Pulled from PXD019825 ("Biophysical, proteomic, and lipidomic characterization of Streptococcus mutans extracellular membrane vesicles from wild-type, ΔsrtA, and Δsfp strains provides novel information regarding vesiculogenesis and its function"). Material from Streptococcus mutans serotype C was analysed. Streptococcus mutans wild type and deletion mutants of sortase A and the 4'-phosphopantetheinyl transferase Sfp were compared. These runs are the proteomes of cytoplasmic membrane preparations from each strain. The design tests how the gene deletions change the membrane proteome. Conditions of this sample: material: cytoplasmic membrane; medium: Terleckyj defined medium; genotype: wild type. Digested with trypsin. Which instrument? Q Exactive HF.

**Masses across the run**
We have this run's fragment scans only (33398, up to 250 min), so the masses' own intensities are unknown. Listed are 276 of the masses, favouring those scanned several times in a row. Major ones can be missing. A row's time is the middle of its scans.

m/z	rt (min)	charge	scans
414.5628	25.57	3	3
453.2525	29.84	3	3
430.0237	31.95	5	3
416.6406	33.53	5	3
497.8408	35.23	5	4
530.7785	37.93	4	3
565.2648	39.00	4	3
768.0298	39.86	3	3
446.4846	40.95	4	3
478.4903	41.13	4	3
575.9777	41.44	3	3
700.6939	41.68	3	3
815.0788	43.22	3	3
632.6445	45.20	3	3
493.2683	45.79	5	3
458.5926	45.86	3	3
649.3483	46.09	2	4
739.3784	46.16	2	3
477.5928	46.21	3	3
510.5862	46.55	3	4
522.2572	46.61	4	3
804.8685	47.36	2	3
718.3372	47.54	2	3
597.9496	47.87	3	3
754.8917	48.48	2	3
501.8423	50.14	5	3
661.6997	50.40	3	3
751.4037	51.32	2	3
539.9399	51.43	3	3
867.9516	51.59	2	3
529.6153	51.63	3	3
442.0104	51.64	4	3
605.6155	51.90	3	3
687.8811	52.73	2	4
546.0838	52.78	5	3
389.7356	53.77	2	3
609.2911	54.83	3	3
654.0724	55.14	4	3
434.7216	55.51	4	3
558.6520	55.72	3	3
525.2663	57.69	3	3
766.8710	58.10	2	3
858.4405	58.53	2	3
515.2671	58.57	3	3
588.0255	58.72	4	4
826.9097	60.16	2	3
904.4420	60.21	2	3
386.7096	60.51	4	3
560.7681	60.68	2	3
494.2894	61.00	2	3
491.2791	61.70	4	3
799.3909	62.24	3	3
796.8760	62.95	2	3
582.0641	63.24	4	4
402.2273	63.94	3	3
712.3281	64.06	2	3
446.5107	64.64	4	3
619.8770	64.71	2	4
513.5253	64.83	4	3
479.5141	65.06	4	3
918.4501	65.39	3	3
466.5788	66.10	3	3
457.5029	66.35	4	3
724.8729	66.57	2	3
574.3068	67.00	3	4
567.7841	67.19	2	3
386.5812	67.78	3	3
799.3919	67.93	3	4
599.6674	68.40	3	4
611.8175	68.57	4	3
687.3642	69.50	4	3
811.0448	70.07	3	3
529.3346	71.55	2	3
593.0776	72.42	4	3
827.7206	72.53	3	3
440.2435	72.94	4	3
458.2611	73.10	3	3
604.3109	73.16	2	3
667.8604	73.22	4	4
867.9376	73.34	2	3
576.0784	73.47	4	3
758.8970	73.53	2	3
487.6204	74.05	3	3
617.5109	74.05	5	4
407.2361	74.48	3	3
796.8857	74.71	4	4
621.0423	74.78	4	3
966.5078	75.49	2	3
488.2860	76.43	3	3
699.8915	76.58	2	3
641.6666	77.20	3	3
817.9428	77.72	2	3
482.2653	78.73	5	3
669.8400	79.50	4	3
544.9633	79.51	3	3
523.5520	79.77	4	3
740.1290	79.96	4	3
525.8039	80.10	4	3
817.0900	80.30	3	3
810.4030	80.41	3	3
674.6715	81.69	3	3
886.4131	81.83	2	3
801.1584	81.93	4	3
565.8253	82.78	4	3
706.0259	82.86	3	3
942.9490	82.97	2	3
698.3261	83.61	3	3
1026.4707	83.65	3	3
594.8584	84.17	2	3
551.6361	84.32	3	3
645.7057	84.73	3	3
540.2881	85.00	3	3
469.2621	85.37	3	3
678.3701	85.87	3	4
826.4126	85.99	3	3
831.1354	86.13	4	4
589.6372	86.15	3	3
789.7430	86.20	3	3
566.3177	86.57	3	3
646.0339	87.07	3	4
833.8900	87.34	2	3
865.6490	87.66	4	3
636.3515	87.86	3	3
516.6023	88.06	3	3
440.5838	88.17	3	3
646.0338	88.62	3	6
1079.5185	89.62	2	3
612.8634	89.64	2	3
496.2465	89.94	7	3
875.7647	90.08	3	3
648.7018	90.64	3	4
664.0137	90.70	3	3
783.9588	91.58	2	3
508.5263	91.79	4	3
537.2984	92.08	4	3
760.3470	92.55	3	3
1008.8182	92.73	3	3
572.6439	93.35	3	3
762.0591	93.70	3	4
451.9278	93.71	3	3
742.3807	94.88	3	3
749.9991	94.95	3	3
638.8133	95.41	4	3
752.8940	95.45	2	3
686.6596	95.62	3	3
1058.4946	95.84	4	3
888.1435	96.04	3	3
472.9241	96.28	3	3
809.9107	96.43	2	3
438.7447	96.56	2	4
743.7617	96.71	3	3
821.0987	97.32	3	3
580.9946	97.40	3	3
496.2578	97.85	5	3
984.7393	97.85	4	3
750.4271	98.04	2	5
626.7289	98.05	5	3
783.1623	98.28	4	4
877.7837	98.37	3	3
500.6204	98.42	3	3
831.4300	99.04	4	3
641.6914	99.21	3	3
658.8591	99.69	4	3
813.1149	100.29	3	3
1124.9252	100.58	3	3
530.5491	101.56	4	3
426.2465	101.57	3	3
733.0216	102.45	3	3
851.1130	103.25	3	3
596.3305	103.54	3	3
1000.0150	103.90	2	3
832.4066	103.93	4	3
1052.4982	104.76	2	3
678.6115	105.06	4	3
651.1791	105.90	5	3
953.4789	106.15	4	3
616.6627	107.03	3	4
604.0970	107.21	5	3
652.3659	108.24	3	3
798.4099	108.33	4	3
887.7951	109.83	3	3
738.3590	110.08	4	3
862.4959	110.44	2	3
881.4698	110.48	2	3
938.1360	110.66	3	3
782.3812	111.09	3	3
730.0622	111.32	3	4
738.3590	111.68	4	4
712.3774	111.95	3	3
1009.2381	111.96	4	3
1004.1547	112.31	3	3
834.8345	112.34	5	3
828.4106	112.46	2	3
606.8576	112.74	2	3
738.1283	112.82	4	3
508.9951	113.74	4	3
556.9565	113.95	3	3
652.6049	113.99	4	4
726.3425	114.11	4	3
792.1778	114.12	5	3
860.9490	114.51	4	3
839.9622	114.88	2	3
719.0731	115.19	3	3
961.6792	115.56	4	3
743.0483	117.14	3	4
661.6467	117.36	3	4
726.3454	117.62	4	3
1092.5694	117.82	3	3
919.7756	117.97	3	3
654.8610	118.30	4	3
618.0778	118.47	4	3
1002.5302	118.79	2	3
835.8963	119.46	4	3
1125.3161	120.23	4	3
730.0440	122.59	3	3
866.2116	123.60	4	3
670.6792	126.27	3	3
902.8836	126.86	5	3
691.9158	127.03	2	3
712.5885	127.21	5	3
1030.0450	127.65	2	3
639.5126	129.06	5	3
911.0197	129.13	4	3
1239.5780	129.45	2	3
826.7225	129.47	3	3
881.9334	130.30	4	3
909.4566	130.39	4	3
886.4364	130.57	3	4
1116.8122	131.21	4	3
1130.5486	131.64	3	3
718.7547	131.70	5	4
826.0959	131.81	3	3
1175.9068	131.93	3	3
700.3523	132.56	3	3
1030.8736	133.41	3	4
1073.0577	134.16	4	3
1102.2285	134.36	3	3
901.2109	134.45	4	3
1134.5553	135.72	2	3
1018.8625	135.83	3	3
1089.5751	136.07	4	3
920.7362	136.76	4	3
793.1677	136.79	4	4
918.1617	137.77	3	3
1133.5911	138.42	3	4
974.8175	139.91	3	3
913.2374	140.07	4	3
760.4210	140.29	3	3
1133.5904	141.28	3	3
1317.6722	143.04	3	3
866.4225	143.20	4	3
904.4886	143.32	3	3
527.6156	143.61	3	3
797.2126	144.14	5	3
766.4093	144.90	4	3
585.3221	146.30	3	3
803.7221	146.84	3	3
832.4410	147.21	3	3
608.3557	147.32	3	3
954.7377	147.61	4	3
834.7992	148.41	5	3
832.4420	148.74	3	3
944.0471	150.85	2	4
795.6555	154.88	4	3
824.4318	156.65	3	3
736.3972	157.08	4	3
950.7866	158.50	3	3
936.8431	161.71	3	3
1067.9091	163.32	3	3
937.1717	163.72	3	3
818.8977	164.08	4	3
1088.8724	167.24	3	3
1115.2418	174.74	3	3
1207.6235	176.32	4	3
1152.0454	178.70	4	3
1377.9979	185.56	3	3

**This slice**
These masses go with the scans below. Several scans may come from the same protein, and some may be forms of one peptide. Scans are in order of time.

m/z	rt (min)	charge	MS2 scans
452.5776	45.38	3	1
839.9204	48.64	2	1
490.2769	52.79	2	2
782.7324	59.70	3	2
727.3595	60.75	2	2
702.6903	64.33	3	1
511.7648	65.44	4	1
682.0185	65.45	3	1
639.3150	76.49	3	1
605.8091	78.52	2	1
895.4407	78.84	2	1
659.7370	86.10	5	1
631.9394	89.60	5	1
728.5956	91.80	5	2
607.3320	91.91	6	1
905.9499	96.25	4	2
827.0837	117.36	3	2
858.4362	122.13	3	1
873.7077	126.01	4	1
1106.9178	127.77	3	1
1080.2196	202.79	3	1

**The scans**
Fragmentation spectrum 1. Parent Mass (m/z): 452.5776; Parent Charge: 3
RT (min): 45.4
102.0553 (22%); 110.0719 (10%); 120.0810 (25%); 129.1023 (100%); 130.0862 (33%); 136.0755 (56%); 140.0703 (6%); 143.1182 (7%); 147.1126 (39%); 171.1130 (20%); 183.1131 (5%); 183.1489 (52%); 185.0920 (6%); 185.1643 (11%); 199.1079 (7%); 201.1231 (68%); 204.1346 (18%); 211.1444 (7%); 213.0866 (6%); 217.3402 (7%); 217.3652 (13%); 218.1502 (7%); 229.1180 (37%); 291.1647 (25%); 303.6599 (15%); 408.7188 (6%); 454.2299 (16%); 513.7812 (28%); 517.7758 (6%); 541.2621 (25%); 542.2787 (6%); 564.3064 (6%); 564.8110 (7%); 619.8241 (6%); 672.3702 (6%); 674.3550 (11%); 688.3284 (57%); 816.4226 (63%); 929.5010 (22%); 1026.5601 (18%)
Interpretation: VETPIKFSYSGK (0.99)
Protein: ATP phosphoribosyltransferase regulatory subunit (hisZ, Q8DTQ5)
Assigned peaks: 129.1023 -> y1-H2O; 201.1231 -> a2; 816.4226 -> y7; 688.3284 -> y6; 136.0755 -> imm Y; 183.1489 -> PI-CO internal; 147.1126 -> y1; 229.1180 -> b2; 130.0862 -> y1-NH3; 513.7812 -> y9^2; 120.0810 -> imm F; 291.1647 -> y3; 541.2621 -> y5; 929.5010 -> y8; 102.0553 -> imm E; 171.1130 -> TP-CO internal; 204.1346 -> y2; 1026.5601 -> y9; 454.2299 -> y4; 199.1079 -> TP internal; 564.8110 -> y10^2+i; 211.1444 -> PI internal; 408.7188 -> y7^2; 619.8241 -> y11-H2O^2; 564.3064 -> y10^2

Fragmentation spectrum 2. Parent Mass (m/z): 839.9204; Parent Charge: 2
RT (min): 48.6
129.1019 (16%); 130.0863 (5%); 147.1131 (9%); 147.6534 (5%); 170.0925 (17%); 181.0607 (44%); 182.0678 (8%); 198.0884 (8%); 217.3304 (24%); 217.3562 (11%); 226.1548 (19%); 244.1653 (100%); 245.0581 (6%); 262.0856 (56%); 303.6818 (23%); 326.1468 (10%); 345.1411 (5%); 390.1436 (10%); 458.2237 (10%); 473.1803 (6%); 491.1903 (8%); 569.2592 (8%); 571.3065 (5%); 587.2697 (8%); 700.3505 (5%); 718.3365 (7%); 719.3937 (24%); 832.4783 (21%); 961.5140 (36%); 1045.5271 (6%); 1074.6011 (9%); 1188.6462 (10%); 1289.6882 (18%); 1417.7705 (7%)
Interpretation: NM[+15.9949]QTNIEISSSTIPK (0.99)
Protein: Biofilm regulatory protein A (brpA, Q8DVR0)
Assigned peaks: 244.1653 -> y2; 262.0856 -> b2; 961.5140 -> y9; 719.3937 -> y7; 832.4783 -> y8; 226.1548 -> y2-H2O; 1289.6882 -> y12; 129.1019 -> y1-H2O; 1188.6462 -> y11; 458.2237 -> TNIE internal; 390.1436 -> b3; 326.1468 -> b3-CH4SO; 1074.6011 -> y10; 147.1131 -> y1; 491.1903 -> b4; 198.0884 -> b2-CH4SO; 473.1803 -> b4-H2O; 245.0581 -> b2-NH3; 130.0863 -> y1-NH3

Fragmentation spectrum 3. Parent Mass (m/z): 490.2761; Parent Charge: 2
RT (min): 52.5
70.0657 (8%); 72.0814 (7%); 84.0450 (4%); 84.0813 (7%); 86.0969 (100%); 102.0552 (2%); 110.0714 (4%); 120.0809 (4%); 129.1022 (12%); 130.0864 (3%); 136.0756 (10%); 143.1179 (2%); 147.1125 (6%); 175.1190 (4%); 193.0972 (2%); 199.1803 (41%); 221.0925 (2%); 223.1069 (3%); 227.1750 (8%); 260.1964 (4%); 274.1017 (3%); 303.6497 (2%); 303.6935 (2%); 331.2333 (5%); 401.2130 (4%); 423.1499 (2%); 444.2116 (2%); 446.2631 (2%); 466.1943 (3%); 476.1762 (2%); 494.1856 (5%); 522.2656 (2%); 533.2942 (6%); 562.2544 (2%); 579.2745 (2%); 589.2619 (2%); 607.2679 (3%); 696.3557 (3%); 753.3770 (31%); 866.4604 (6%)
Interpretation: LLGYSDALK (0.99)
Protein: Biofilm regulatory protein A (brpA, Q8DVR0)
Assigned peaks: 86.0969 -> imm L/I; 199.1803 -> a2; 753.3770 -> y7; 129.1022 -> y1-H2O; 136.0756 -> imm Y; 227.1750 -> b2; 84.0813 -> imm K-NH3; 147.1125 -> y1; 866.4604 -> y8; 533.2942 -> y5; 331.2333 -> y3; 260.1964 -> y2; 696.3557 -> y6; 274.1017 -> SDA internal; 130.0864 -> y1-NH3; 193.0972 -> GY-CO internal; 221.0925 -> GY internal; 446.2631 -> y4; 423.1499 -> GYSD internal

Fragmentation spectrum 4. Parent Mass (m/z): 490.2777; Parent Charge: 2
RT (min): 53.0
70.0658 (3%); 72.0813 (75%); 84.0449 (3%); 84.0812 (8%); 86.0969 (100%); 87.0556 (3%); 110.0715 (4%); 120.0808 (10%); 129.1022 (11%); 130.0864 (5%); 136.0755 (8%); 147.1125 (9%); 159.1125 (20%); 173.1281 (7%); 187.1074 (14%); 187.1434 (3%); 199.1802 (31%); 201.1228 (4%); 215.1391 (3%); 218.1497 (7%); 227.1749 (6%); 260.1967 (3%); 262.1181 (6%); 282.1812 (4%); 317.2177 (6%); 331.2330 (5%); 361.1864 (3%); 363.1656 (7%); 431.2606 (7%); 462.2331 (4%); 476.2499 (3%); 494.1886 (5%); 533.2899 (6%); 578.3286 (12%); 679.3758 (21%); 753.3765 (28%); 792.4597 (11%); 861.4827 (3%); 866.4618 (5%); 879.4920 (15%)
The same precursor as scan 3. The peaks in common include that scan's b2, y1, y2, y3, y5, y7 and y8.
Interpretation: LLGYSDALK (0.99)
Protein: Biofilm regulatory protein A (brpA, Q8DVR0)
Assigned peaks: 86.0969 -> imm L/I; 199.1802 -> a2; 753.3765 -> y7; 129.1022 -> y1-H2O; 147.1125 -> y1; 136.0755 -> imm Y; 84.0812 -> imm K-NH3; 227.1749 -> b2; 533.2899 -> y5; 866.4618 -> y8; 331.2330 -> y3; 130.0864 -> y1-NH3; 260.1967 -> y2

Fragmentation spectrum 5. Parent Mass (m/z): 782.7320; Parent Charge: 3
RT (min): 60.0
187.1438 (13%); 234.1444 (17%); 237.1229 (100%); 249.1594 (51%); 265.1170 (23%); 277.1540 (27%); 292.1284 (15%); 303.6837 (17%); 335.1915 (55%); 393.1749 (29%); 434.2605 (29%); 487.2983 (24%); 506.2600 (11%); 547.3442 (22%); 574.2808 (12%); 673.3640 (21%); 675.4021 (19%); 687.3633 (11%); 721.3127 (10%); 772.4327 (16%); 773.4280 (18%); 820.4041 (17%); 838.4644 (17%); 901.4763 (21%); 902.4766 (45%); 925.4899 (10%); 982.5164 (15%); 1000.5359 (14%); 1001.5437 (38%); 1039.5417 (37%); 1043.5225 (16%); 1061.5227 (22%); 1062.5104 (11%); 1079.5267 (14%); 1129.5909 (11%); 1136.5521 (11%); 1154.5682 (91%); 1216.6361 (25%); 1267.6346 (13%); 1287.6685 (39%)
Interpretation: TYQLKGEGTTIDGGSYQLVTSK (0.99)
Protein: Biofilm regulatory protein A (brpA, Q8DVR0)
Assigned peaks: 237.1229 -> a2; 1154.5682 -> y11; 335.1915 -> y3; 1039.5417 -> y10; 434.2605 -> y4; 393.1749 -> b3; 265.1170 -> b2; 547.3442 -> y5; 1061.5227 -> b10-H2O; 673.3640 -> b6-H2O; 675.4021 -> y6; 838.4644 -> y7; 234.1444 -> y2; 982.5164 -> y9; 292.1284 -> YQ internal; 1079.5267 -> b10; 1267.6346 -> y12; 506.2600 -> b4; 1062.5104 -> b10-NH3; 1136.5521 -> y11-H2O; 925.4899 -> y8
Probable co-eluting peptide: YIASQVEVADAGALR (2+), giving 277.1540 -> b2; 487.2983 -> y5; 772.4327 -> y8; 901.4763 -> y9; 1000.5359 -> y10

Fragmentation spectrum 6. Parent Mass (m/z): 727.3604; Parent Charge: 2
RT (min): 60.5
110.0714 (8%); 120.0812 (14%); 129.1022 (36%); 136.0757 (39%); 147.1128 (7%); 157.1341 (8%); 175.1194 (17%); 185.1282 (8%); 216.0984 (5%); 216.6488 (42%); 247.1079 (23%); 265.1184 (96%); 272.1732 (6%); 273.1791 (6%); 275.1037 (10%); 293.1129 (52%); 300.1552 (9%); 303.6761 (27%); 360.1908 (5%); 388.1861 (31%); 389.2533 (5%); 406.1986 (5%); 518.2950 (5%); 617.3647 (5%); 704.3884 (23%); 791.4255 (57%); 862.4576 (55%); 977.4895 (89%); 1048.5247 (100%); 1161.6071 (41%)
Interpretation: EYLADASSVELTR (0.99)
Protein: Protease HtpX homolog (htpX, Q93D93)
Assigned peaks: 1048.5247 -> y10; 265.1184 -> a2; 977.4895 -> y9; 791.4255 -> y7; 862.4576 -> y8; 293.1129 -> b2; 1161.6071 -> y11; 136.0757 -> imm Y; 388.1861 -> b3-H2O; 704.3884 -> y6; 175.1194 -> y1; 275.1037 -> b2-H2O; 300.1552 -> LAD internal; 185.1282 -> LA internal; 157.1341 -> LA-CO internal; 617.3647 -> y5; 518.2950 -> y4; 406.1986 -> b3; 389.2533 -> y3

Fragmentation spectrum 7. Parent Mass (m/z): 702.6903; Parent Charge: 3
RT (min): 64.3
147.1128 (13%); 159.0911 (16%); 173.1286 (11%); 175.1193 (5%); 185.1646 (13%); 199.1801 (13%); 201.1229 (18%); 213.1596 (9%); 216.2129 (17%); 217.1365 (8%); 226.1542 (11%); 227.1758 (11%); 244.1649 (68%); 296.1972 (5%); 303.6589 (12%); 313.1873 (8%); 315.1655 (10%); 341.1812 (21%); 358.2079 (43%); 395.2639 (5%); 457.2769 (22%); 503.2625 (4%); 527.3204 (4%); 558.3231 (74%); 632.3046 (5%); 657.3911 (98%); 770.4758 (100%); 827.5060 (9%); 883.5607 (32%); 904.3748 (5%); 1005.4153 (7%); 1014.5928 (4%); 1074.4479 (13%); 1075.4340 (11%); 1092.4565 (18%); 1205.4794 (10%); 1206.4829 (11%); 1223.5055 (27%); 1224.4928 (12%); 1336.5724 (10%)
Interpretation: TSKWEGNSDSMILVTVNPK (0.99)
Protein: Biofilm regulatory protein A (brpA, Q8DVR0)
Assigned peaks: 770.4758 -> y7; 657.3911 -> y6; 558.3231 -> y5; 244.1649 -> y2; 358.2079 -> y3; 883.5607 -> y8; 1223.5055 -> b11; 457.2769 -> y4; 341.1812 -> y3-NH3; 1092.4565 -> b10; 201.1229 -> VT internal; 159.0911 -> imm W; 1074.4479 -> b10-H2O; 185.1646 -> LV-CO internal; 199.1801 -> IL-CO internal; 147.1128 -> y1; 227.1758 -> IL internal; 1075.4340 -> b10-NH3; 173.1286 -> VT-CO internal; 1206.4829 -> b11-NH3; 226.1542 -> y2-H2O; 1205.4794 -> b11-H2O; 315.1655 -> TVN internal; 1336.5724 -> b12; 213.1596 -> LV internal; 1005.4153 -> b9; 632.3046 -> b5; 503.2625 -> b4; 1014.5928 -> y9

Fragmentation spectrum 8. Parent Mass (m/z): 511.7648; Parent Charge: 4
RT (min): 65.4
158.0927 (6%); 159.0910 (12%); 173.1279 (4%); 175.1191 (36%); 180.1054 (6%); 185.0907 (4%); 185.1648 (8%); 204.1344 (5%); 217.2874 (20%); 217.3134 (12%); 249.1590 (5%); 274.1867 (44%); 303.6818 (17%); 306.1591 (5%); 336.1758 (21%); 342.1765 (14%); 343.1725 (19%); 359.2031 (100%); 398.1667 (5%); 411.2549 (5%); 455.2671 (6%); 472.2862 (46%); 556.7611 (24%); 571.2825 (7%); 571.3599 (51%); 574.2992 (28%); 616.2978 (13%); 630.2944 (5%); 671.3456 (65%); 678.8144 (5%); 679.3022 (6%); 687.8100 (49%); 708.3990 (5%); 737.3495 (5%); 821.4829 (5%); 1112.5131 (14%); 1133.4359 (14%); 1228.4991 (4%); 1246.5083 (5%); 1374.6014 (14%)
Interpretation: KLTLDHSSDDFDVVIPSR (0.90)
Protein: Beta sliding clamp (dnaN, A0AAX1K1D9)
Assigned peaks: 359.2031 -> y3; 571.3599 -> y5; 687.8100 -> b12^2; 472.2862 -> y4; 175.1191 -> y1; 556.7611 -> b10^2; 342.1765 -> y3-NH3; 1374.6014 -> b12; 1112.5131 -> b10; 616.2978 -> y11-H2O^2; 180.1054 -> y3^2; 679.3022 -> b12-NH3^2; 158.0927 -> y1-NH3; 455.2671 -> y4-NH3; 737.3495 -> b13^2; 678.8144 -> b12-H2O^2; 630.2944 -> b11^2; 708.3990 -> b6; 185.0907 -> PS internal

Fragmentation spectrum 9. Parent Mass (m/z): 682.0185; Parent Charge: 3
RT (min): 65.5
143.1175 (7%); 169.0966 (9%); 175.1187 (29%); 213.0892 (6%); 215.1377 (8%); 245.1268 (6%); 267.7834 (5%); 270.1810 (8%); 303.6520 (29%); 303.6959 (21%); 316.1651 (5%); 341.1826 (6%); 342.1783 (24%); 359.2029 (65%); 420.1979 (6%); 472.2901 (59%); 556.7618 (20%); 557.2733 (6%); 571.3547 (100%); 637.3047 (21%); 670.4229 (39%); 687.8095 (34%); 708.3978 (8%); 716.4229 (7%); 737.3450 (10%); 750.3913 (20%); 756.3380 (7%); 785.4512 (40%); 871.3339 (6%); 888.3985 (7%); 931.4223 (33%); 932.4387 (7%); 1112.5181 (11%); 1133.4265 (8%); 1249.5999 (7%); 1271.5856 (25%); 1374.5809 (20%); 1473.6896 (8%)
The same neutral mass as scan 8, in a different charge state and at about the same time. The peaks in common include scan 8's b6, b10, b10^2, b12^2, b13^2, y1, y3 and y4.
Interpretation: KLTLDHSSDDFDVVIPSR (0.99)
Protein: Beta sliding clamp (dnaN, A0AAX1K1D9)
Assigned peaks: 359.2029 -> y3; 472.2901 -> y4; 785.4512 -> y7; 670.4229 -> y6; 687.8095 -> b12^2; 175.1187 -> y1; 342.1783 -> y3-NH3; 556.7618 -> b10^2; 1112.5181 -> b10; 737.3450 -> b13^2; 708.3978 -> b6; 1473.6896 -> b13; 215.1377 -> LT internal; 1249.5999 -> y11; 245.1268 -> y2-NH3

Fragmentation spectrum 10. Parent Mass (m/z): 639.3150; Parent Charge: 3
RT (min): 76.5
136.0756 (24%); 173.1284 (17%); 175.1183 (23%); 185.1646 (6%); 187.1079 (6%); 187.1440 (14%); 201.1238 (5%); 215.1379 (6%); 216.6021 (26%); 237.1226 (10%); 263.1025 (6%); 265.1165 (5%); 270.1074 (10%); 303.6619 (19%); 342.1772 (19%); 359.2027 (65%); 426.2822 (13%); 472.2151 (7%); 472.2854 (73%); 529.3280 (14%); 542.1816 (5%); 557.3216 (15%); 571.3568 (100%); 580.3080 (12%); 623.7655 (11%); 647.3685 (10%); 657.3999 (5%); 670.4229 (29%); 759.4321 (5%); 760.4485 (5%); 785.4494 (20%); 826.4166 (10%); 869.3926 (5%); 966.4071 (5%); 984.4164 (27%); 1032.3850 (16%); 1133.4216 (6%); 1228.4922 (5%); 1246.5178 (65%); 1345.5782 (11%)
Against scan 8, the neutral mass is about 128.11 Da lighter. Shared peaks include that scan's y1, y3, y4 and y5. Moved by the same mass, divided by the ion's charge: that scan's b10 to 984.4164 (b9 here), b12 to 1246.5178 (b11 here), b12^2 to 623.7655 (b11^2 here).
Interpretation: LTLDHSSDDFDVVIPSR (0.99)
Protein: Beta sliding clamp (dnaN, A0AAX1K1D9)
Assigned peaks: 571.3568 -> y5; 472.2854 -> y4; 1246.5178 -> b11; 359.2027 -> y3; 670.4229 -> y6; 984.4164 -> b9; 175.1183 -> y1; 785.4494 -> y7; 342.1772 -> y3-NH3; 187.1440 -> a2; 580.3080 -> b5; 1345.5782 -> b12; 623.7655 -> b11^2; 263.1025 -> DF internal; 215.1379 -> b2; 966.4071 -> b9-H2O; 869.3926 -> b8

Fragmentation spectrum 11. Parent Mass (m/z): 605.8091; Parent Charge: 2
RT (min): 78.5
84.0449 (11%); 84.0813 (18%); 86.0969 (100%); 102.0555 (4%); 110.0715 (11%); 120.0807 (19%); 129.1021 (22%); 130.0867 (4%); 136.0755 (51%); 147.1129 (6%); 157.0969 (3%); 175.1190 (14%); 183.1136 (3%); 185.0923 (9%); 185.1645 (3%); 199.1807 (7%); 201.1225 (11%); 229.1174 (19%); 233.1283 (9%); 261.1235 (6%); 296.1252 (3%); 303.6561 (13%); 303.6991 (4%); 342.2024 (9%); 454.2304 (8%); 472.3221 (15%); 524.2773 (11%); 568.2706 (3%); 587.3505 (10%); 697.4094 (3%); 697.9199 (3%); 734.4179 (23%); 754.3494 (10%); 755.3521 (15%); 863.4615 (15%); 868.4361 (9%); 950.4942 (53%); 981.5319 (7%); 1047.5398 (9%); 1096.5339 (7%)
Interpretation: YPSEFN[+0.9840]ALIR (0.99)
Protein: ATP phosphoribosyltransferase regulatory subunit (hisZ, Q8DTQ5)
Assigned peaks: 86.0969 -> imm L/I; 950.4942 -> y8; 136.0755 -> imm Y; 734.4179 -> y6; 120.0807 -> imm F; 863.4615 -> y7; 472.3221 -> y4; 175.1190 -> y1; 524.2773 -> y9^2; 84.0449 -> imm E-H2O; 587.3505 -> y5; 233.1283 -> a2; 1047.5398 -> y9; 185.0923 -> PS internal; 261.1235 -> b2; 102.0555 -> imm E; 157.0969 -> PS-CO internal

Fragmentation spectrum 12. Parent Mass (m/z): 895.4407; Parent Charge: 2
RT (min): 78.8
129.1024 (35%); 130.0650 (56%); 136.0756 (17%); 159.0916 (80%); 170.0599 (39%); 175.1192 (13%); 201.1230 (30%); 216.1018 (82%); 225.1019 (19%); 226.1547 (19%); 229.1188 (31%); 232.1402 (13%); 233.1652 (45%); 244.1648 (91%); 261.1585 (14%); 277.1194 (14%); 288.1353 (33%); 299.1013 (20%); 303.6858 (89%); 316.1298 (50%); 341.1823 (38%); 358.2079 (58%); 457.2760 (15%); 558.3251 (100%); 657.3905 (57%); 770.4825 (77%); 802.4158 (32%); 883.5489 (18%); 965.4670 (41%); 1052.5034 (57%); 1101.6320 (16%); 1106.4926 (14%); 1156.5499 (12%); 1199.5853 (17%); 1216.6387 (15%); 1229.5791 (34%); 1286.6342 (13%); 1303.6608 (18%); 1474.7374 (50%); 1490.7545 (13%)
Relative to scan 7, this peptide measures about 316.18 Da lighter. The peaks in common include that scan's y2, y3, y4, y5, y6, y7 and y8. Shifted by that mass: that scan's b5 to 316.1298 (b2 here).
Interpretation: WEGNSDSMILVTVNPK (0.99)
Protein: Biofilm regulatory protein A (brpA, Q8DVR0)
Assigned peaks: 558.3251 -> y5; 244.1648 -> y2; 159.0916 -> imm W; 770.4825 -> y7; 358.2079 -> y3; 657.3905 -> y6; 316.1298 -> b2; 1474.7374 -> y14; 341.1823 -> y3-NH3; 129.1024 -> y1-H2O; 288.1353 -> a2; 802.4158 -> y15^2; 201.1230 -> VT internal; 226.1547 -> y2-H2O; 883.5489 -> y8; 1101.6320 -> y10; 457.2760 -> y4; 1216.6387 -> y11

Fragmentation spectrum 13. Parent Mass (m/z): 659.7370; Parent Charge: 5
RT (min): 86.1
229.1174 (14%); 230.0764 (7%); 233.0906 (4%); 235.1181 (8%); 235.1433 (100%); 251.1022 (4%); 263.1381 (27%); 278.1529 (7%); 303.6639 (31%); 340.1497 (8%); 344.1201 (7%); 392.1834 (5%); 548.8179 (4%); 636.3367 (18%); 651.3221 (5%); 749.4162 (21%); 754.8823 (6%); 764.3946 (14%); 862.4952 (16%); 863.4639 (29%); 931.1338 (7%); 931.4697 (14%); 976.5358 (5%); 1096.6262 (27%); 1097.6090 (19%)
Interpretation: YVEIDAAEHDRVTSQISHFPHIIASSLMK (0.90)
Protein: Prephenate dehydrogenase (IGS65_004185, A0AAX1K4V0)
Assigned peaks: 235.1433 -> a2; 1096.6262 -> y10; 263.1381 -> b2; 749.4162 -> y7; 636.3367 -> y6; 862.4952 -> y8; 229.1174 -> VE internal; 235.1181 -> PH internal; 278.1529 -> y2; 392.1834 -> b3; 548.8179 -> y10^2

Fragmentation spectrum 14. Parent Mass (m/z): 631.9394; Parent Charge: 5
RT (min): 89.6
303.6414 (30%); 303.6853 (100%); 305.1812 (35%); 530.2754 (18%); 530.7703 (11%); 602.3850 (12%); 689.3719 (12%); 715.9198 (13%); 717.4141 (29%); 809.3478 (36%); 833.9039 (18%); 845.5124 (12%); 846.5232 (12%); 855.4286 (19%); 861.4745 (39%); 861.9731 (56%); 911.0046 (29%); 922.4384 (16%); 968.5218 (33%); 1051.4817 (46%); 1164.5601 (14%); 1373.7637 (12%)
Interpretation: GLANEHTQAGIEIVGYKTQDAIKDALLSAK with an M+1 precursor (0.90)
Protein: ATP phosphoribosyltransferase regulatory subunit (hisZ, Q8DTQ5)
Assigned peaks: 861.9731 -> y16^2+i; 861.4745 -> y16^2; 305.1812 -> y3; 717.4141 -> y7; 911.0046 -> y17^2; 922.4384 -> b9; 1373.7637 -> y13; 602.3850 -> y6; 846.5232 -> y8+i; 845.5124 -> y8

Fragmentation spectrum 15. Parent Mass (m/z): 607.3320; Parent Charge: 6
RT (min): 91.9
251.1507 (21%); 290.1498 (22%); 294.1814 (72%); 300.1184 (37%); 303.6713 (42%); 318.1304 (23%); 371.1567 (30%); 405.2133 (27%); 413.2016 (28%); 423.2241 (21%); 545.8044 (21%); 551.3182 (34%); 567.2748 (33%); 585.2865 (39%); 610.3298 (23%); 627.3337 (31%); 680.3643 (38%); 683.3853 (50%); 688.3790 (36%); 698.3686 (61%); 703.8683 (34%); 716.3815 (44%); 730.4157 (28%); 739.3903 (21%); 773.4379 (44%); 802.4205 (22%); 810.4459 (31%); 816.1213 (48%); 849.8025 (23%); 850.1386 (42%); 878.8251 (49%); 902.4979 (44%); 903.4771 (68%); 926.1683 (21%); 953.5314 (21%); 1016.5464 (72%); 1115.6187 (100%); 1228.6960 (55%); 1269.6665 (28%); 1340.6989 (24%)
Interpretation: TIISETAFAASTQESRPILTGVHLVLTNHKEFK (0.99)
Protein: Beta sliding clamp (dnaN, A0AAX1K1D9)
Assigned peaks: 1115.6187 -> y9; 1016.5464 -> y8; 294.1814 -> y2; 903.4771 -> y7; 698.3686 -> b7-H2O; 1228.6960 -> y10; 683.3853 -> y11^2; 878.8251 -> y23^3; 816.1213 -> y21^3; 902.4979 -> y24^3; 773.4379 -> y20^3; 716.3815 -> b7; 850.1386 -> y22^3+i; 300.1184 -> SET-H2O internal; 688.3790 -> y5; 551.3182 -> y4; 627.3337 -> b6-H2O; 730.4157 -> y19^3; 405.2133 -> y3-H2O; 318.1304 -> SET internal; 849.8025 -> y22^3; 802.4205 -> y6; 290.1498 -> AFA internal; 251.1507 -> HL internal; 926.1683 -> y25^3; 423.2241 -> y3

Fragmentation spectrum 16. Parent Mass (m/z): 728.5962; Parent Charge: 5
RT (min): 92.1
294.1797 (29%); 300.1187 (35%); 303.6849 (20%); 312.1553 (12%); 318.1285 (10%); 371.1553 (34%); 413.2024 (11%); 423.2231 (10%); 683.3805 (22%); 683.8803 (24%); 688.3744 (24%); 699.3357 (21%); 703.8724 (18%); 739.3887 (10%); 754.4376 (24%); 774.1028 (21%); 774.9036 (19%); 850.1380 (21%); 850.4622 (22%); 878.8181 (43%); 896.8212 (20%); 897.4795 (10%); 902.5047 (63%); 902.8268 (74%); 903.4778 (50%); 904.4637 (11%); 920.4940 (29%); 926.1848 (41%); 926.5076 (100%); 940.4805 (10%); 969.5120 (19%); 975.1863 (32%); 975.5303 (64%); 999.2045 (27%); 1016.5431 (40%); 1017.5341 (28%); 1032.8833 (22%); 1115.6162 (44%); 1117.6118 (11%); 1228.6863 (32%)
Same neutral mass as scan 15, in a different charge state and at about the same time. Shared peaks include scan 15's y7, y8, y9, y10, y11^2, y23^3, y24^3 and y25^3.
Interpretation: TIISETAFAASTQESRPILTGVHLVLTNHKEFK (0.90)
Protein: Beta sliding clamp (dnaN, A0AAX1K1D9)
Assigned peaks: 902.5047 -> y24^3; 903.4778 -> y7; 1115.6162 -> y9; 878.8181 -> y23^3; 926.1848 -> y25^3; 1016.5431 -> y8; 300.1187 -> SET-H2O internal; 975.1863 -> y26^3; 1228.6863 -> y10; 294.1797 -> y2; 688.3744 -> y5; 683.8803 -> y11^2+i; 683.3805 -> y11^2; 318.1285 -> SET internal; 423.2231 -> y3

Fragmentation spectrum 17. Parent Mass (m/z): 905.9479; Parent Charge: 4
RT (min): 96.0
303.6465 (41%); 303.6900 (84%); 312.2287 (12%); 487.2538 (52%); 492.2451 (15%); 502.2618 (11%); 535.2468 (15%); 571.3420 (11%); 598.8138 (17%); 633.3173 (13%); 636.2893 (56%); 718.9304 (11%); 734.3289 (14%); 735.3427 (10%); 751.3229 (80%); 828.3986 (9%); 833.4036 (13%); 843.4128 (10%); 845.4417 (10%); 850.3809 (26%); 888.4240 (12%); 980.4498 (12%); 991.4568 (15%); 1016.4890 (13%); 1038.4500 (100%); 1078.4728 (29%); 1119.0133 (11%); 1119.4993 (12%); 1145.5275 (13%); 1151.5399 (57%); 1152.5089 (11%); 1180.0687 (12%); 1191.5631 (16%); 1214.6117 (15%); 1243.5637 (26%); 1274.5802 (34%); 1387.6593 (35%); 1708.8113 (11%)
Interpretation: TFKDYGTGSGKDVIADEKPFSILLMGVDTGSSER (0.60)
Protein: Biofilm regulatory protein A (brpA, Q8DVR0), if the peptide is right
Assigned peaks: 1038.4500 -> y10; 751.3229 -> y7; 1151.5399 -> y11; 636.2893 -> y6; 850.3809 -> y8; 535.2468 -> y5; 492.2451 -> b4; 502.2618 -> EKPF internal; 828.3986 -> b16^2

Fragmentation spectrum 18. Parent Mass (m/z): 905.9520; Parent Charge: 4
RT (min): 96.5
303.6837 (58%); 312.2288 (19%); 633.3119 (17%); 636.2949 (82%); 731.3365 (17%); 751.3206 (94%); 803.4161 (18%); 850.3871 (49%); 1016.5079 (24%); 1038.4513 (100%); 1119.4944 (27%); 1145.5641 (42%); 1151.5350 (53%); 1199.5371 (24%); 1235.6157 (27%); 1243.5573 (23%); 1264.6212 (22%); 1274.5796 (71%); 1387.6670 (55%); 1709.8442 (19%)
Interpretation: TFKDYGTGSGKDVIADEKPFSILLMGVDTGSSER (0.60)
Protein: Biofilm regulatory protein A (brpA, Q8DVR0), if the peptide is right
Assigned peaks: 1038.4513 -> y10; 751.3206 -> y7; 636.2949 -> y6; 1151.5350 -> y11; 850.3871 -> y8; 1264.6212 -> y12

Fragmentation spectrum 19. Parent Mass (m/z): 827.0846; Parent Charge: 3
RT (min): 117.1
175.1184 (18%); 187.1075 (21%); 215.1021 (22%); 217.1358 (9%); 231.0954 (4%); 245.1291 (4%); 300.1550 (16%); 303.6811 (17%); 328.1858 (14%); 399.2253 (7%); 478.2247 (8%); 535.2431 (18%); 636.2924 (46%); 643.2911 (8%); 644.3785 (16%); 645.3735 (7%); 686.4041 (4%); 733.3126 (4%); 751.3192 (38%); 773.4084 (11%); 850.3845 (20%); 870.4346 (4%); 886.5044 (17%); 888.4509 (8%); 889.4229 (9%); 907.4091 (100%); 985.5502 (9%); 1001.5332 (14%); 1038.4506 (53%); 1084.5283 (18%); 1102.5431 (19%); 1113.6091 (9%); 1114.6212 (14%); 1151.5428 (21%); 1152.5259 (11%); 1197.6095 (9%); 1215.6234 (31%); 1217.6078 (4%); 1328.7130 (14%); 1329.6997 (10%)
Interpretation: DVIADEKPFSILLMGVDTGSSER (0.99)
Protein: Biofilm regulatory protein A (brpA, Q8DVR0)
Assigned peaks: 907.4091 -> y9; 1038.4506 -> y10; 636.2924 -> y6; 751.3192 -> y7; 1215.6234 -> b11; 215.1021 -> b2; 1151.5428 -> y11; 187.1075 -> a2; 850.3845 -> y8; 1102.5431 -> b10; 175.1184 -> y1; 535.2431 -> y5; 1084.5283 -> b10-H2O; 300.1550 -> IAD internal; 328.1858 -> b3; 1328.7130 -> b12; 1197.6095 -> b11-H2O; 478.2247 -> y4; 643.2911 -> b6; 399.2253 -> b4; 733.3126 -> y7-H2O; 245.1291 -> PF internal

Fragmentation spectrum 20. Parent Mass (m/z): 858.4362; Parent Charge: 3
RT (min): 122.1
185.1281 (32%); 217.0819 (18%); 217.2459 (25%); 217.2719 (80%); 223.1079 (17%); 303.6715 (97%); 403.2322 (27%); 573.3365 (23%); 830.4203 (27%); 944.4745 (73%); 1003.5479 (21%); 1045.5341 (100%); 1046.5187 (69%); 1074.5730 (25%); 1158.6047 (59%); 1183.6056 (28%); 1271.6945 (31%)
Interpretation: IAESEPGMWTSILLTNQEAVLDR (0.90)
Protein: Prephenate dehydrogenase (IGS65_004185, A0AAX1K4V0)
Assigned peaks: 1045.5341 -> y9; 944.4745 -> y8; 1158.6047 -> y10; 185.1281 -> b2; 1271.6945 -> y11; 403.2322 -> y3; 830.4203 -> y7; 573.3365 -> y5; 217.0819 -> ES internal

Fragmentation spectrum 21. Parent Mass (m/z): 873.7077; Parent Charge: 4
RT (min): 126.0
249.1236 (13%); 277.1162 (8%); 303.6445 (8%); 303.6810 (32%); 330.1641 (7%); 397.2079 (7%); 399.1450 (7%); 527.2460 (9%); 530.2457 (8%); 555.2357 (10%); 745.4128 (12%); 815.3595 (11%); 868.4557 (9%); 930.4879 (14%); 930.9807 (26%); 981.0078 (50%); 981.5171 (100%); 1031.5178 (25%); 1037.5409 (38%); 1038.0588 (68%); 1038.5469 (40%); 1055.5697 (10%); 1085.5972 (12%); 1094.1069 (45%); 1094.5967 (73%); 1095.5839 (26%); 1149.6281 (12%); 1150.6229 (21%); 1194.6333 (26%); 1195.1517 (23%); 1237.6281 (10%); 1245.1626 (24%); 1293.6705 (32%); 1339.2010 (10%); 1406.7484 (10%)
Interpretation: IAESEPGMWTSILLTNQEAVLDRIENFKQR with an M+3 precursor (0.25) or IAESEPGMWTSILLTNQEAVLDRIEN[+0.9840]FKQR with an M+2 precursor (0.20) or IAESEPGMWTSILLTNQEAVLDRIENFKQ[+0.9840]R with an M+2 precursor (0.05) or IAESEPGMWTSILLTN[+0.9840]QEAVLDRIENFKQR with an M+2 precursor (0.05)
Either deamidation, or the instrument picked a heavier isotope.
Protein: Prephenate dehydrogenase (IGS65_004185, A0AAX1K4V0), if the peptide is right
Assigned peaks (first sequence): 981.5171 -> y16^2+i; 981.0078 -> y16^2; 1094.1069 -> y18^2; 1037.5409 -> y17^2; 1150.6229 -> y19^2; 930.4879 -> y15^2; 1085.5972 -> y18-NH3^2; 815.3595 -> b8; 868.4557 -> parent-H2O^4; 530.2457 -> b5

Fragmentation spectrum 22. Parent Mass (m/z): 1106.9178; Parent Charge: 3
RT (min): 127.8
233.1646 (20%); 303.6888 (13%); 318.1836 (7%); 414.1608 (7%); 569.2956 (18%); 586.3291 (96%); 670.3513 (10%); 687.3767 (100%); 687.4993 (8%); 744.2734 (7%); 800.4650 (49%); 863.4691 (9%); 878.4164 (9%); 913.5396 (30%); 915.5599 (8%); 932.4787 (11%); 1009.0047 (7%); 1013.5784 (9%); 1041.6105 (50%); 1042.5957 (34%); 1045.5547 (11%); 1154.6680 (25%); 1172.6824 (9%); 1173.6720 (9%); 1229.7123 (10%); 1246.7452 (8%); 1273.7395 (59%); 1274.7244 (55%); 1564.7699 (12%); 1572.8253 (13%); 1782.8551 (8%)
Interpretation: FISPIRPFTLTPSDNSENFIQLITPVRTN with an M+1 precursor (0.45) or FISPIRPFTLTPSDNSEN[+0.9840]FIQLITPVRTN (0.20) or FISPIRPFTLTPSDN[+0.9840]SENFIQLITPVRTN (0.15) or FISPIRPFTLTPSDNSENFIQ[+0.9840]LITPVRTN (0.10)
Either deamidation, or the instrument picked a heavier isotope.
Protein: Beta sliding clamp (dnaN, A0AAX1K1D9)
Assigned peaks (first sequence): 687.3767 -> y6; 586.3291 -> y5; 1273.7395 -> b11; 1041.6105 -> y9; 800.4650 -> y7; 913.5396 -> y8; 1154.6680 -> y10; 233.1646 -> a2; 569.2956 -> y5-NH3; 1572.8253 -> b14; 670.3513 -> y6-NH3; 1172.6824 -> b10; 1009.0047 -> b18^2; 414.1608 -> PSDN internal

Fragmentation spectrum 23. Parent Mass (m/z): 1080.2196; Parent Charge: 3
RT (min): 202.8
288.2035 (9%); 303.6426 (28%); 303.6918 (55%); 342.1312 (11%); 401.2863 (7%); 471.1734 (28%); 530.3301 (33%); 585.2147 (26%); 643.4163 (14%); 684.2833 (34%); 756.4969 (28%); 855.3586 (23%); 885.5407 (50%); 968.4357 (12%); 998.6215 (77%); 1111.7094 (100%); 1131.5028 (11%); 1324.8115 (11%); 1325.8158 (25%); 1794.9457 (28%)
Interpretation: AGVDSFYDIYVDVPDEENVILEILELLR (0.90)
Protein: Prephenate dehydrogenase (IGS65_004185, A0AAX1K4V0)
Assigned peaks: 1111.7094 -> y9; 998.6215 -> y8; 885.5407 -> y7; 684.2833 -> PDEENV internal; 530.3301 -> y4; 756.4969 -> y6; 471.1734 -> PDEE internal; 585.2147 -> PDEEN internal; 855.3586 -> b8; 643.4163 -> y5; 968.4357 -> b9; 1324.8115 -> y11; 342.1312 -> PDE internal; 1131.5028 -> b10; 288.2035 -> y2; 401.2863 -> y3

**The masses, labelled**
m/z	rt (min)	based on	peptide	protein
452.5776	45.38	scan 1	VETPIKFSYSGK	hisZ
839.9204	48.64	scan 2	NM[+15.9949]QTNIEISSSTIPK	brpA
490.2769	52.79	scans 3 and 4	LLGYSDALK	brpA
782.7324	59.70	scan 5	TYQLKGEGTTIDGGSYQLVTSK	brpA
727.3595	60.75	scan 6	EYLADASSVELTR	htpX
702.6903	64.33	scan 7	TSKWEGNSDSMILVTVNPK	brpA
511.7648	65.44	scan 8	KLTLDHSSDDFDVVIPSR	dnaN
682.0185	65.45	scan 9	KLTLDHSSDDFDVVIPSR	dnaN
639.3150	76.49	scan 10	LTLDHSSDDFDVVIPSR	dnaN
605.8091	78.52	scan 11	YPSEFN[+0.9840]ALIR	hisZ
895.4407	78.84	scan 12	WEGNSDSMILVTVNPK	brpA
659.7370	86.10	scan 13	YVEIDAAEHDRVTSQISHFPHIIASSLMK	Prephenate dehydrogenase (A0AAX1K4V0)
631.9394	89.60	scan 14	GLANEHTQAGIEIVGYKTQDAIKDALLSAK with an M+1 precursor	hisZ
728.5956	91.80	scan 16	TIISETAFAASTQESRPILTGVHLVLTNHKEFK	dnaN
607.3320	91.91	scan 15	TIISETAFAASTQESRPILTGVHLVLTNHKEFK	dnaN
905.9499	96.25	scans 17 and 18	TFKDYGTGSGKDVIADEKPFSILLMGVDTGSSER (uncertain)	brpA, if the peptide is right
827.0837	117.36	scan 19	DVIADEKPFSILLMGVDTGSSER	brpA
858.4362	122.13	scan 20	IAESEPGMWTSILLTNQEAVLDR	Prephenate dehydrogenase (A0AAX1K4V0)
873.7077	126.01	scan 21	IAESEPGMWTSILLTNQEAVLDRIENFKQR with an M+3 precursor (only a guess)	Prephenate dehydrogenase (A0AAX1K4V0), if the peptide is right
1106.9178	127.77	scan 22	FISPIRPFTLTPSDNSENFIQLITPVRTN with an M+1 precursor (uncertain)	dnaN
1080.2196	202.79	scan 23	AGVDSFYDIYVDVPDEENVILEILELLR	Prephenate dehydrogenase (A0AAX1K4V0)

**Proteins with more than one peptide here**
- Scans 1, 11 and 14: 3 peptides of ATP phosphoribosyltransferase regulatory subunit (hisZ, Q8DTQ5). These scans cover residues 89-100, 110-139 and 196-205 of its 320 residues.
- Scans 2, 3, 4, 5, 7, 12 and 19: 6 peptides of Biofilm regulatory protein A (brpA, Q8DVR0). These scans cover residues 51-92, 255-278 and 282-303 of its 406 residues. Scans 17 and 18 may belong here too.
- Scans 8, 9, 10, 15, 16 and 22: 4 peptides of Beta sliding clamp (dnaN, A0AAX1K1D9). These scans cover residues 144-176, 189-206 and 350-378 of its 378 residues.
- Scans 13, 20 and 23: 3 peptides of Prephenate dehydrogenase (IGS65_004185, A0AAX1K4V0). These scans cover residues 173-201, 227-249 and 292-319 of its 368 residues. Scan 21 may belong here too.